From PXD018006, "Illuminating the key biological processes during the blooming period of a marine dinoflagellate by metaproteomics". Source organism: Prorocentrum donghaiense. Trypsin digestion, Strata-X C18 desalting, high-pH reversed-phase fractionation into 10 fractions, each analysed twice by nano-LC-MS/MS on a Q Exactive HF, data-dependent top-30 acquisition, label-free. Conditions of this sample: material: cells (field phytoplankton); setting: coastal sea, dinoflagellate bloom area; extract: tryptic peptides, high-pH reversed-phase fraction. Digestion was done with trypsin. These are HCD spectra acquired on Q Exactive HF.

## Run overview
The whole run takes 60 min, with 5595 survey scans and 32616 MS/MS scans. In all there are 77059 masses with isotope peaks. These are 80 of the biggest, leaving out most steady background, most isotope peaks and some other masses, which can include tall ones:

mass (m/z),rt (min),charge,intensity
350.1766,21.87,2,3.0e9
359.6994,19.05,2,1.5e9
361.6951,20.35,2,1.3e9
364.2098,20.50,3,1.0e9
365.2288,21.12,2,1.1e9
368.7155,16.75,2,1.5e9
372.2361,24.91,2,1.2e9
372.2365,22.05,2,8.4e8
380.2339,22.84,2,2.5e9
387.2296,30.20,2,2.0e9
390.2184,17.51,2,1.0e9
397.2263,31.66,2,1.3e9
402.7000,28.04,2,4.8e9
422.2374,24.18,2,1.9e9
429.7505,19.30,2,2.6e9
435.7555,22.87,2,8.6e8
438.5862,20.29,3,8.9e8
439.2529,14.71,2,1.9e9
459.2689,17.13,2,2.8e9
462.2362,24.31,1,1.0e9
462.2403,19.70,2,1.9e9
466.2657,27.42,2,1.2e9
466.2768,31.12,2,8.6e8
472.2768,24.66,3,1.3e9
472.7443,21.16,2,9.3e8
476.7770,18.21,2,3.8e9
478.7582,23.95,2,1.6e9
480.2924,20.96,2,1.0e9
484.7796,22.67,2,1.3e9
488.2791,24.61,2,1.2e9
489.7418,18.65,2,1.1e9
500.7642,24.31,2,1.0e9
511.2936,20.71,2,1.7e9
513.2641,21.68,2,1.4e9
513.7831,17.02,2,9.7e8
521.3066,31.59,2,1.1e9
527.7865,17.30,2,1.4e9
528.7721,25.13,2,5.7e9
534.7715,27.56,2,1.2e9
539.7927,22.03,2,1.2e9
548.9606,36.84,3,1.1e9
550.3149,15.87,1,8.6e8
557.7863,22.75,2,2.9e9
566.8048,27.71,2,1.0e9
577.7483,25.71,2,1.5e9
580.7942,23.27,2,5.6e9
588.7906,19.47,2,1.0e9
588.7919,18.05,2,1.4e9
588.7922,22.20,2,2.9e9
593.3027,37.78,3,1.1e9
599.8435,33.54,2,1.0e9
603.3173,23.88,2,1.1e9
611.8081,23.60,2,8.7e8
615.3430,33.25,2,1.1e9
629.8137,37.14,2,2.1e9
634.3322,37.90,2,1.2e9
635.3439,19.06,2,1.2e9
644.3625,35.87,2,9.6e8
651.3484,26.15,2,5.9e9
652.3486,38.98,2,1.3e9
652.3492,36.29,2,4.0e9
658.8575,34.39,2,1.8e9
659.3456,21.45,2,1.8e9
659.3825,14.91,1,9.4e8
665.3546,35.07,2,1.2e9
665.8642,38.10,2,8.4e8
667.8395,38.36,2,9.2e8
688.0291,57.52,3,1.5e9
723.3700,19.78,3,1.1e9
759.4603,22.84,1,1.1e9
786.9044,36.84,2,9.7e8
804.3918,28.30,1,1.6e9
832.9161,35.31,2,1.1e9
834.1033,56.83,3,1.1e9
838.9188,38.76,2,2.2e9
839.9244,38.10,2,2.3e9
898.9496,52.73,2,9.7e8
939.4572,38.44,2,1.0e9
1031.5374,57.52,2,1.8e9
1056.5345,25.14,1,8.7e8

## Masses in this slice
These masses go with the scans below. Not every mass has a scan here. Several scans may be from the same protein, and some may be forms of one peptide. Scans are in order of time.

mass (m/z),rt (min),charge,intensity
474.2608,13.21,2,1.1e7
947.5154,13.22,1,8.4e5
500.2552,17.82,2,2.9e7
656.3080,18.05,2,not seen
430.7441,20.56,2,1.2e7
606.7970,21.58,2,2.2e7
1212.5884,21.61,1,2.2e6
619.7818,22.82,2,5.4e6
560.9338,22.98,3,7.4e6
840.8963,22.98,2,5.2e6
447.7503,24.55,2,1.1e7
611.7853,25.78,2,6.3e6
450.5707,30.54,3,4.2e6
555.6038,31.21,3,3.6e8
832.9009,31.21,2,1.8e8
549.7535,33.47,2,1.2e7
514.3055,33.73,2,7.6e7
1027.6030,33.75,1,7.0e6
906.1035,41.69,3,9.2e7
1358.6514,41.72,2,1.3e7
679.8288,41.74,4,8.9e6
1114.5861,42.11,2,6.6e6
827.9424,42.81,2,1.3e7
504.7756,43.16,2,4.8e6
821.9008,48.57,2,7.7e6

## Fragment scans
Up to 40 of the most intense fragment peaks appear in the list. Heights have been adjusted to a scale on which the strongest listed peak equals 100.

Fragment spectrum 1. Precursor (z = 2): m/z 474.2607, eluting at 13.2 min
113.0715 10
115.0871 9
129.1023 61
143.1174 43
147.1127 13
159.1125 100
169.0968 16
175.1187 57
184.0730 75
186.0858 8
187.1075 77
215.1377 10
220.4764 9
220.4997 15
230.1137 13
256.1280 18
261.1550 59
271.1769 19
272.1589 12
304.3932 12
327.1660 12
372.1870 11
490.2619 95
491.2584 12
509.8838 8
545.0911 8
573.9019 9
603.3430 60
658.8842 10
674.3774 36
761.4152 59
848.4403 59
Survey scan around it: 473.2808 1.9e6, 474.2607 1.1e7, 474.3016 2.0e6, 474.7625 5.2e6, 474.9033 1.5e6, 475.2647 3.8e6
Explained peaks: y1 +K = 147.1127; y2 +N = 261.1550; y4 +TQ = 490.2619; y5 +I = 603.3430; y6 +A = 674.3774; y7 +S = 761.4152; y8 +S = 848.4403; b2 +VS = 187.1075; y1-H2O = 129.1023; y3-NH3 = 372.1870; b2-H2O = 169.0968; b3-H2O = 256.1280; b4-H2O = 327.1660; a2 = 159.1125; int(IT) = 215.1377; int(TQ) = 230.1137; int(SAI) = 272.1589
Possible sequences:
1. VSSAITQNK - 0.99

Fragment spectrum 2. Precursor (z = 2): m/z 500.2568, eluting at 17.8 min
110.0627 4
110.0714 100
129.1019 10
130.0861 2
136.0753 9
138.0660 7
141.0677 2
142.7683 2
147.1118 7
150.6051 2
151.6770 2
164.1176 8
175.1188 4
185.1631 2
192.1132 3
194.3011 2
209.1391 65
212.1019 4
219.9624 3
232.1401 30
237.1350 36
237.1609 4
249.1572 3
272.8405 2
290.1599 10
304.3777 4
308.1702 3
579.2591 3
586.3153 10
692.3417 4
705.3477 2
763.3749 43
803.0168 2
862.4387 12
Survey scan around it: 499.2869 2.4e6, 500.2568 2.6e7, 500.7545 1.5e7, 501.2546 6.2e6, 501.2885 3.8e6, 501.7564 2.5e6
Explained peaks: y1 +R = 175.1188; y2 +G = 232.1401; y5 +MTD = 579.2591; y6 +L = 692.3417; y7 +A = 763.3749; y8 +V = 862.4387; b2 +HV = 237.1350; b3 +A = 308.1702; b3-H2O = 290.1599; a2 = 209.1391; H immonium = 110.0714
Possible sequences:
1. HVALMTDGR - 0.99

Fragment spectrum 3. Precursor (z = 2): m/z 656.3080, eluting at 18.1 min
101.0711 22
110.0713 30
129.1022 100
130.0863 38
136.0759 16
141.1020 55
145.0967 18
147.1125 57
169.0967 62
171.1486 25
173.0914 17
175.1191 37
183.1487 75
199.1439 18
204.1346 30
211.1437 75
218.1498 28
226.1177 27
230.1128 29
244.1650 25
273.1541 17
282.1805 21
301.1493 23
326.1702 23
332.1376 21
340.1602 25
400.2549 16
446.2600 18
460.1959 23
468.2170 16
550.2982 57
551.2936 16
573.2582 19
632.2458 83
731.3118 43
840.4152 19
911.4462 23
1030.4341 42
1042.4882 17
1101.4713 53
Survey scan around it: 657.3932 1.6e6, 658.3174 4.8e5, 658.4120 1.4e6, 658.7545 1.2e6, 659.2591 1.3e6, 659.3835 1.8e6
Explained peaks: -
Possible sequences: unidentified

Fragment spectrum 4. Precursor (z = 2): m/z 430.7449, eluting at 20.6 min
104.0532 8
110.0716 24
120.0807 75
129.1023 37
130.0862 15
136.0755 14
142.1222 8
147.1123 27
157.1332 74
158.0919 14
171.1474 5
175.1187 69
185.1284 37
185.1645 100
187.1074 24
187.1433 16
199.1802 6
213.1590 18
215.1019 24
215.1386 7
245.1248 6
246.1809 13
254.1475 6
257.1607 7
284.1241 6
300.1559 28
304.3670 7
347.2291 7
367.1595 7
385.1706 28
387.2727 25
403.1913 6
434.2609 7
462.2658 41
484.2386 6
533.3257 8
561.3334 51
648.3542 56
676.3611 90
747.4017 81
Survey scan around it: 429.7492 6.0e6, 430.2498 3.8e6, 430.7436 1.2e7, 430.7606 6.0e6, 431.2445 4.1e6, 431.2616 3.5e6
Explained peaks: y1 +R = 175.1187; y4 +SIS = 462.2658; y5 +V = 561.3334; y6 +D = 676.3611; y7 +A = 747.4017; b2 +IA = 185.1284; b3 +D = 300.1559; y1-NH3 = 158.0919; y2-NH3 = 245.1248; a2 = 157.1332; int(VS) = 187.1074; int(DV) = 215.1019
Possible sequences:
1. IADVSISR - 0.99

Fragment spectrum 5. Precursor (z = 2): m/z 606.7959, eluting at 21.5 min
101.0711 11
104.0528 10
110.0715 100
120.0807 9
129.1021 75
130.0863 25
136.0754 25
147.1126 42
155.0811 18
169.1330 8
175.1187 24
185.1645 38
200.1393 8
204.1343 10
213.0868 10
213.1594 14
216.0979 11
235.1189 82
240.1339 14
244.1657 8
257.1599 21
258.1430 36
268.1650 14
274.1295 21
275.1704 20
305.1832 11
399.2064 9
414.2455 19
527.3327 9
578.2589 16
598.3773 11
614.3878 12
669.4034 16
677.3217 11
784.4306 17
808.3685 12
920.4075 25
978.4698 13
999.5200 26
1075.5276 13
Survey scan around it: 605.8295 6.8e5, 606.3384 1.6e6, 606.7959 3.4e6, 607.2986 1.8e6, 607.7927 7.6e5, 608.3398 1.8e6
Explained peaks: y1 +K = 147.1126; y2 +Q = 275.1704; y5 +GMD = 578.2589; y6 +V = 677.3217; y7 +M = 808.3685; y9 +GI = 978.4698; y10 +P = 1075.5276; b2 +HP = 235.1189; y1-H2O = 129.1021; y1-NH3 = 130.0863; y2-H2O = 257.1599; y2-NH3 = 258.1430; b3-H2O = 274.1295; b9-H2O = 920.4075; int(PG) = 155.0811; int(PGI) = 268.1650; int(PGIM) = 399.2064; Q immonium = 101.0711; M immonium = 104.0528; H immonium = 110.0715
Possible sequences:
1. HPGIMVGMDQK - 0.99

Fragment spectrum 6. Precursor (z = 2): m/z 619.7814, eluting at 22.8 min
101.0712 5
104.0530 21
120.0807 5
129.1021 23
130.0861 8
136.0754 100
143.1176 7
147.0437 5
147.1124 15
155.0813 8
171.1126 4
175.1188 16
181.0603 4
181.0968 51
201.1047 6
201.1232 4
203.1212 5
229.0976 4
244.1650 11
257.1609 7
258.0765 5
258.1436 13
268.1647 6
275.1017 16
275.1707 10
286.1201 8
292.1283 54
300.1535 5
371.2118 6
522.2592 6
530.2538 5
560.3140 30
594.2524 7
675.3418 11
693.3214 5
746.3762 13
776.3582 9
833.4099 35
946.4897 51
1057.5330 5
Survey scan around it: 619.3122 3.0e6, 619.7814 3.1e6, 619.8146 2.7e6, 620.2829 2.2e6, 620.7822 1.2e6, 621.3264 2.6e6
Explained peaks: y1 +K = 147.1124; y2 +Q = 275.1707; y5 +GM[Oxidation]D = 594.2524; y6 +V = 693.3214; b2 +MP = 229.0976; b3 +G = 286.1201; y1-H2O = 129.1021; y1-NH3 = 130.0861; y2-H2O = 257.1609; y2-NH3 = 258.1436; y5-CH4SO = 530.2538; y7-CH4SO = 776.3582; a2 = 201.1047; Q immonium = 101.0712; M immonium = 104.0530
Possible sequences:
1. MPGIM[Oxidation]VGM[Oxidation]DQK - 0.98

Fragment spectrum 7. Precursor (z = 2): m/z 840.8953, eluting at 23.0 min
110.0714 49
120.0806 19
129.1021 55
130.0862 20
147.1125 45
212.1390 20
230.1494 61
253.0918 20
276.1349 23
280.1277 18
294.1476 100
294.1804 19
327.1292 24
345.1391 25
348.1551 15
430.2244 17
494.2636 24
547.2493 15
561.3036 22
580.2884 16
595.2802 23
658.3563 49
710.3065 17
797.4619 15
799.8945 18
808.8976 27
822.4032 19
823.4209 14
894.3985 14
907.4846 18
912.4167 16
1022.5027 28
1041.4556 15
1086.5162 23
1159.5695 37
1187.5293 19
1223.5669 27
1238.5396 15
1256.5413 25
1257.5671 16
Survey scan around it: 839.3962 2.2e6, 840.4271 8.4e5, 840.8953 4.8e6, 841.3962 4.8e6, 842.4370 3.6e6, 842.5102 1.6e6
Explained peaks: y1 +K = 147.1125; y2 +M[Oxidation] = 294.1476; y4 +SI = 494.2636; y9 = 1086.5162; y10 +H = 1223.5669; b4 = 345.1391; b6 +IH = 595.2802; b7 +D = 710.3065; b11 = 1187.5293; y1-H2O = 129.1021; y1-NH3 = 130.0862; y2-CH4SO = 230.1494; y2-H2O = 276.1349; y8-CH4SO = 907.4846; y10-CH4SO = 1159.5695; b4-H2O = 327.1292; b9-H2O = 894.3985; b10-H2O = 1041.4556; b12-H2O = 1256.5413; parent-CH4SO 2+ = 808.8976; int(HD) = 253.0918; int(SIM[Oxidation]) = 348.1551; H immonium = 110.0714; F immonium = 120.0806
Possible sequences:
1. EASGIHDTTFQSIM[Oxidation]K - 0.99

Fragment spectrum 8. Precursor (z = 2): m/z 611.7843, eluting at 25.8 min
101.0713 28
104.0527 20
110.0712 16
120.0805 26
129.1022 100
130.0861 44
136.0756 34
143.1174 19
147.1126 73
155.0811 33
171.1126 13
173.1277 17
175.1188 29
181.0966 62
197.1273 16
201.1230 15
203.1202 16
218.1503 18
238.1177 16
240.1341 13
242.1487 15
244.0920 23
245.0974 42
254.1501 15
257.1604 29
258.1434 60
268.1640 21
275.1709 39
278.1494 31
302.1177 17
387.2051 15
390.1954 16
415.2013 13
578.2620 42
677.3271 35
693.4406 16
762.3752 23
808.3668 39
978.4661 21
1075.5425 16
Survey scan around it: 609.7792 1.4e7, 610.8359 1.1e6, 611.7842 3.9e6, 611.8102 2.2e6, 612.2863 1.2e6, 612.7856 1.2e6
Compared with scan 6, this peptide measures about 15.99 Da lighter. Shared peaks include that scan's y1 and y2. Moved by the same mass: scan 6's y5 to 578.2620, y6 to 677.3271.
Explained peaks: y1 +K = 147.1126; y2 +Q = 275.1709; y3 +D = 390.1954; y5 +GM = 578.2620; y6 +V = 677.3271; y7 +M = 808.3668; y9 +GI = 978.4661; y10 +P = 1075.5425; b2 +M[Oxidation]P = 245.0974; b3 +G = 302.1177; b4 +I = 415.2013; y1-H2O = 129.1022; y1-NH3 = 130.0861; y2-H2O = 257.1604; y2-NH3 = 258.1434; b2-CH4SO = 181.0966; b3-CH4SO = 238.1177; a4 = 387.2051; int(GI-CO) = 143.1174; int(PG) = 155.0811; int(GI) = 171.1126; int(DQ) = 244.0920; int(PGI) = 268.1640; Q immonium = 101.0713; M immonium = 104.0527
Possible sequences:
1. M[Oxidation]PGIMVGMDQK - 0.98

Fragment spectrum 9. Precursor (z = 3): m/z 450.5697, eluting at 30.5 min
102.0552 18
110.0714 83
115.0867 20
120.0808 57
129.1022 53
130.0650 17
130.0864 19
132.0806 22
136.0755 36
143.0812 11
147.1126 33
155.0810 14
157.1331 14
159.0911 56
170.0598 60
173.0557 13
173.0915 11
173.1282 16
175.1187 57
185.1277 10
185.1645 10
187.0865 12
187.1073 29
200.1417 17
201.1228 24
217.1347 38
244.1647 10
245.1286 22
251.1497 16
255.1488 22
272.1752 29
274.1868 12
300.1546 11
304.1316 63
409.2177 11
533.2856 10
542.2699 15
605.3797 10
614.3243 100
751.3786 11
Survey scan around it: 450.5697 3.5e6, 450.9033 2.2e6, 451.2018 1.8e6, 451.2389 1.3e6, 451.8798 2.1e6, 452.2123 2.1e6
Explained peaks: y1 +R = 175.1187; y2 +V = 274.1868; y5 +PEN = 614.3243; y6 +H = 751.3786; a2 = 272.1752; int(IAD) = 300.1546; E immonium = 102.0552; H immonium = 110.0714; W immonium = 159.0911
Possible sequences:
1. WIADLHPENVR - 0.90

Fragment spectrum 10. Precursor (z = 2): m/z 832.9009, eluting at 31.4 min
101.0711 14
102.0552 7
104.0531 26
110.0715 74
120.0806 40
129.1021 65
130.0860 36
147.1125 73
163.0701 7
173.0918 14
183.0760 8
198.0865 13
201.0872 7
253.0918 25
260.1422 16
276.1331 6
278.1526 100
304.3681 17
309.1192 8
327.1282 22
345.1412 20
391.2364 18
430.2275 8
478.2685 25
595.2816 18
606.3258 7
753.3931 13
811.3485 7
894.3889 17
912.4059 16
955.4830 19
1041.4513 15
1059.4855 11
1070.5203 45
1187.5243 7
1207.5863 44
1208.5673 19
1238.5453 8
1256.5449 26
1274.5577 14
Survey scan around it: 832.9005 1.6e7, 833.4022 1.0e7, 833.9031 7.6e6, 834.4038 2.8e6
Relative to scan 7, this peptide measures about 15.99 Da lighter. The peaks in common include scan 7's b4, b6, b11 and y1. Shifted by that mass: that scan's y2 to 278.1526, y4 to 478.2685, y9 to 1070.5203, y10 to 1207.5863.
Explained peaks: y1 +K = 147.1125; y2 +M = 278.1526; y3 +I = 391.2364; y4 +S = 478.2685; y5 +Q = 606.3258; y6 +F = 753.3931; y8 +TT = 955.4830; y9 +D = 1070.5203; y10 +H = 1207.5863; b2 +EA = 201.0872; b4 +SG = 345.1412; b6 +IH = 595.2816; b8 +DT = 811.3485; b9 +T = 912.4059; b10 +F = 1059.4855; b11 +Q = 1187.5243; b12 +S = 1274.5577; y1-H2O = 129.1021; y1-NH3 = 130.0860; y2-H2O = 260.1422; b2-H2O = 183.0760; b4-H2O = 327.1282; b9-H2O = 894.3889; b10-H2O = 1041.4513; b12-H2O = 1256.5449; a1 = 102.0552; a2 = 173.0918; int(HD) = 253.0918; int(FQ) = 276.1331; Q immonium = 101.0711; M immonium = 104.0531; H immonium = 110.0715; F immonium = 120.0806
Possible sequences:
1. EASGIHDTTFQSIMK - 0.99

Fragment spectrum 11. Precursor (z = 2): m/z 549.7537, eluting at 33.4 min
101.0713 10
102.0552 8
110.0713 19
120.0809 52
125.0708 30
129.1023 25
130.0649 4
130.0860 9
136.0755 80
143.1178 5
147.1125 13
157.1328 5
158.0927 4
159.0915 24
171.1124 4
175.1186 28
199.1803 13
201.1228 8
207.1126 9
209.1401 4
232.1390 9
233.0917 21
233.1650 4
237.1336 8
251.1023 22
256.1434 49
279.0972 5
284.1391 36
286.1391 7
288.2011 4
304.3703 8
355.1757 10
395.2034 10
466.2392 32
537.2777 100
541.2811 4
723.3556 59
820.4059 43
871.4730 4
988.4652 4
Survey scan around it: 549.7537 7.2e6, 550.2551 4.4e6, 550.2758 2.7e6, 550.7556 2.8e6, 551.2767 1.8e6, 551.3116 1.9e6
Explained peaks: y1 +R = 175.1186; y2 +G = 232.1390; y3 +Y = 395.2034; y4 +A = 466.2392; y5 +A = 537.2777; y6 +W = 723.3556; y7 +P = 820.4059; b2 +YD = 279.0972; y1-NH3 = 158.0927; a2 = 251.1023; int(PW-CO) = 256.1434; int(PW) = 284.1391; int(PWA) = 355.1757; Y immonium = 136.0755; W immonium = 159.0915
Possible sequences:
1. YDPWAAYGR - 0.99

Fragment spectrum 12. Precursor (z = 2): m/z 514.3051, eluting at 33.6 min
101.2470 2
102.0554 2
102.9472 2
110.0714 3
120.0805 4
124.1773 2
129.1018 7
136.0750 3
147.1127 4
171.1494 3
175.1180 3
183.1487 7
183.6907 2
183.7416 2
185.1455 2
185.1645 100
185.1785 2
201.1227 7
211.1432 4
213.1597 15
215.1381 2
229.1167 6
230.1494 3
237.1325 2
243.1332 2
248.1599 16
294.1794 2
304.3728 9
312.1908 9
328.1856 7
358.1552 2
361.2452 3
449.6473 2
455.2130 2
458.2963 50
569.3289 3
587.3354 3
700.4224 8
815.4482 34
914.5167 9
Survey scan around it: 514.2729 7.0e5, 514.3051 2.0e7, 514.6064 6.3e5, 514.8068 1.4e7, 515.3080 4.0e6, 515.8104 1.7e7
Explained peaks: y1 +K = 147.1127; y2 +T = 248.1599; y3 +L = 361.2452; y4 +P = 458.2963; y5 +E = 587.3354; y6 +L = 700.4224; y7 +D = 815.4482; y8 +V = 914.5167; b2 +LV = 213.1597; b3 +D = 328.1856; y1-H2O = 129.1018; y2-H2O = 230.1494; y5-H2O = 569.3289; a2 = 185.1645; int(PL-CO) = 183.1487; int(DL-CO) = 201.1227; int(PL) = 211.1432; int(LT) = 215.1381; int(DL) = 229.1167; int(LE) = 243.1332; int(PLT-H2O) = 294.1794; int(PLT) = 312.1908; int(DLEP) = 455.2130; E immonium = 102.0554
Possible sequences:
1. LVDLEPLTK - 0.99

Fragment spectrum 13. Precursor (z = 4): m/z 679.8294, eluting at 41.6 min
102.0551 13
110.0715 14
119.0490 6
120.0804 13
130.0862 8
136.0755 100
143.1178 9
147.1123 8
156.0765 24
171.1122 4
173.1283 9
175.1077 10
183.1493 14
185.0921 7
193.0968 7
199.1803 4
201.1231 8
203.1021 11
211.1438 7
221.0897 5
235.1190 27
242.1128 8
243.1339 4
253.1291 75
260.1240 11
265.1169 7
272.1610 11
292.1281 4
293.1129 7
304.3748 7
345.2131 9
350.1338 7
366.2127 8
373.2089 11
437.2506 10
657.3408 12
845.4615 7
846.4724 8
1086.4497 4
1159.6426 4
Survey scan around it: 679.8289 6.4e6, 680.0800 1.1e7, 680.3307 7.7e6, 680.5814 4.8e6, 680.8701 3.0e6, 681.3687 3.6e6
Explained peaks: y1 +H = 156.0765; y2 +P = 253.1291; y3 +L = 366.2127; y4 +A = 437.2506; y6 +GY = 657.3408; b2 +TT = 203.1021; b3 +G = 260.1240; b4 +I = 373.2089; y2-H2O = 235.1190; b2-H2O = 185.0921; b3-H2O = 242.1128; a2 = 175.1077; a4 = 345.2131; int(GI-CO) = 143.1178; int(GI) = 171.1122; int(TV-CO) = 173.1283; int(PI-CO) = 183.1493; int(GY-CO) = 193.0968; int(TV) = 201.1231; int(PI) = 211.1438; int(GY) = 221.0897; int(YE-CO) = 265.1169; int(TGI) = 272.1610; int(GYA) = 292.1281; int(YE) = 293.1129; int(YEG) = 350.1338; E immonium = 102.0551; H immonium = 110.0715; Y immonium = 136.0755
Possible sequences:
1. TTGIVMDSGDGVSHTVPIYEGYALPH - 0.90

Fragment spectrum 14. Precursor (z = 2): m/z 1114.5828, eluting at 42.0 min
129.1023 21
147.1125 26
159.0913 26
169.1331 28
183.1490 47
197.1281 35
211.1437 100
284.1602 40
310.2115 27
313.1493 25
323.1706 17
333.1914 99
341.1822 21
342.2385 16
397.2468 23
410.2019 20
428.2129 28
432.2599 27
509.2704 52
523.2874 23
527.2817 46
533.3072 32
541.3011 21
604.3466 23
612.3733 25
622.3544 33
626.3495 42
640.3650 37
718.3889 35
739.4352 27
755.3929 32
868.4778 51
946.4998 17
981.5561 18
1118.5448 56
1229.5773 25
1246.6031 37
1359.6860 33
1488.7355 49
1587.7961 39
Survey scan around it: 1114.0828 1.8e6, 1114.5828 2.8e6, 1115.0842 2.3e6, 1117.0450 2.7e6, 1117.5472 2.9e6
Explained peaks: -
Possible sequences: no peptide assigned

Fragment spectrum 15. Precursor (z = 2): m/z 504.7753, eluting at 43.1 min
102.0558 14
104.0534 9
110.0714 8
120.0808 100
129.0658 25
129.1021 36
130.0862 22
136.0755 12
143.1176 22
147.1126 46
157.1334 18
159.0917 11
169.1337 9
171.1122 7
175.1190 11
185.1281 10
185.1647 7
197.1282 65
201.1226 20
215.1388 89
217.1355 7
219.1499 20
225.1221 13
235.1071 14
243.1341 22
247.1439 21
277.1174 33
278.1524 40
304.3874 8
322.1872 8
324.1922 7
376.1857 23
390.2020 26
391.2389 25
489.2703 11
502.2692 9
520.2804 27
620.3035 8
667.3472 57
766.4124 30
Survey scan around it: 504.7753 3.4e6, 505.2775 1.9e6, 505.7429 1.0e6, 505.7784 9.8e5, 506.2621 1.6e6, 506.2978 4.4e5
Explained peaks: y1 +K = 147.1126; y2 +M = 278.1524; y3 +L = 391.2389; y4 +E = 520.2804; y5 +F = 667.3472; y6 +V = 766.4124; b2 +EI = 243.1341; b4 +VF = 489.2703; y1-H2O = 129.1021; y1-NH3 = 130.0862; y4-H2O = 502.2692; b2-H2O = 225.1221; b3-H2O = 324.1922; a1 = 102.0558; a2 = 215.1388; int(VF-CO) = 219.1499; int(VF) = 247.1439; int(FE) = 277.1174; int(VFE) = 376.1857; int(FEL) = 390.2020; M immonium = 104.0534; F immonium = 120.0808
Possible sequences:
1. EIVFELMK - 0.99

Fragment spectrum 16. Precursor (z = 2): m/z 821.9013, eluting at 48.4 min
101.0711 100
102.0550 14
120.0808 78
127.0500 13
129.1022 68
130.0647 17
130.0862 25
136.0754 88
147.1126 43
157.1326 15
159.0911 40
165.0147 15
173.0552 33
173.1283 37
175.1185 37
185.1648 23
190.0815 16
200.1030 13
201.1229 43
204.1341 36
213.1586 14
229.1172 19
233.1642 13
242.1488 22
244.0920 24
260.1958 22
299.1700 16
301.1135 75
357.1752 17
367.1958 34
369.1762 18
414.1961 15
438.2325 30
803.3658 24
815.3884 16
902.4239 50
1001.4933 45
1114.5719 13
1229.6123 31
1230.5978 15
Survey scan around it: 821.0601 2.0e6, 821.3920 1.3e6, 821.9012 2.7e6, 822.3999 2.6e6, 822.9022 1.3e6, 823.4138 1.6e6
Explained peaks: y1 +K = 147.1126; y2 +G = 204.1341; y3 +Y = 367.1958; y4 +A = 438.2325; y7 +TFE = 815.3884; y8 +S = 902.4239; y9 +V = 1001.4933; y10 +I = 1114.5719; y11 +D = 1229.6123; b2 +GD = 173.0552; b3 +Q = 301.1135; b4 +L = 414.1961; y1-H2O = 129.1022; y1-NH3 = 130.0862; int(IV-CO) = 185.1648; int(LD-CO) = 201.1229; int(IV) = 213.1586; int(LD) = 229.1172; int(QL) = 242.1488; int(DQ) = 244.0920; int(DQL) = 357.1752; Q immonium = 101.0711; E immonium = 102.0550; F immonium = 120.0808; Y immonium = 136.0754
Possible sequences:
1. GDQLDIVSTFEAYGK - 0.99

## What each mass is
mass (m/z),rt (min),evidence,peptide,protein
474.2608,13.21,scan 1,VSSAITQNK,dihydroxy-acid dehydratase (A0ABN9XSH3)
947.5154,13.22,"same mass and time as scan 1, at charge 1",VSSAITQNK,dihydroxy-acid dehydratase (A0ABN9XSH3)
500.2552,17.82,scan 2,HVALMTDGR,dihydroxy-acid dehydratase (A0ABN9XSH3)
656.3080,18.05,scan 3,not assigned,-
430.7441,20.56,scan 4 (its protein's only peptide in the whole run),IADVSISR,RING-CH-type domain-containing protein (A0ABN9XCL7) (rests on one peptide)
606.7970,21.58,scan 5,HPGIMVGMDQK,a variant or close relative of Actin (A0ABN9WKX6)
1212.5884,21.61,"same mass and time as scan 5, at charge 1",HPGIMVGMDQK,a variant or close relative of Actin (A0ABN9WKX6)
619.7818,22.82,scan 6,MPGIM[Oxidation]VGM[Oxidation]DQK,Actin (A0ABN9WKX6)
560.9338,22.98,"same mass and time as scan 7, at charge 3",EASGIHDTTFQSIM[Oxidation]K,Actin (A0ABN9WKX6)
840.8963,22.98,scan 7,EASGIHDTTFQSIM[Oxidation]K,Actin (A0ABN9WKX6)
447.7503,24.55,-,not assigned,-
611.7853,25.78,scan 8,M[Oxidation]PGIMVGMDQK,Actin (A0ABN9WKX6)
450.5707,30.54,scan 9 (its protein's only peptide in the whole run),WIADLHPENVR,Histone H3-K79 methyltransferase (A0ABN9SS00) (rests on one peptide)
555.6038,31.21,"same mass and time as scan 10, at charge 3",EASGIHDTTFQSIMK,Actin (A0ABN9WKX6)
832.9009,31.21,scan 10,EASGIHDTTFQSIMK,Actin (A0ABN9WKX6)
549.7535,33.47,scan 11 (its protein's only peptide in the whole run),YDPWAAYGR,Protochlorophyllide reductase (A0ABN9VFA2) (rests on one peptide)
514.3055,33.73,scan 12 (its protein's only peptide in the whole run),LVDLEPLTK,Uncharacterized protein (A0ABN9R1Z7) (rests on one peptide)
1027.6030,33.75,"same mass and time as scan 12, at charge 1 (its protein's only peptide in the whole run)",LVDLEPLTK,Uncharacterized protein (A0ABN9R1Z7) (rests on one peptide)
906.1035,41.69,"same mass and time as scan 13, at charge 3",TTGIVMDSGDGVSHTVPIYEGYALPH,Actin (A0ABN9WKX6)
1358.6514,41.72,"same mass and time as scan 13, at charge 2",TTGIVMDSGDGVSHTVPIYEGYALPH,Actin (A0ABN9WKX6)
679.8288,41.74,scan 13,TTGIVMDSGDGVSHTVPIYEGYALPH,Actin (A0ABN9WKX6)
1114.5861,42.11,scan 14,not assigned,-
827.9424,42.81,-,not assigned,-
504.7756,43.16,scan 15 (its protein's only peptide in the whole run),EIVFELMK,Uncharacterized protein (A0ABN9RKB8) (rests on one peptide)
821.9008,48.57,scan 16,GDQLDIVSTFEAYGK,dihydroxy-acid dehydratase (A0ABN9XSH3)

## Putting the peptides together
- Scans 1, 2 and 16: 3 peptides of dihydroxy-acid dehydratase (PCOR1329_LOCUS78487, A0ABN9XSH3, Prorocentrum cordatum). These scans cover residues 21-29, 173-187 and 480-488 of its 581 residues.
- Scans 5, 6, 7, 8, 10 and 13: 4 peptides of Actin (PCOR1329_LOCUS68338, A0ABN9WKX6, Prorocentrum cordatum) or of its close relatives.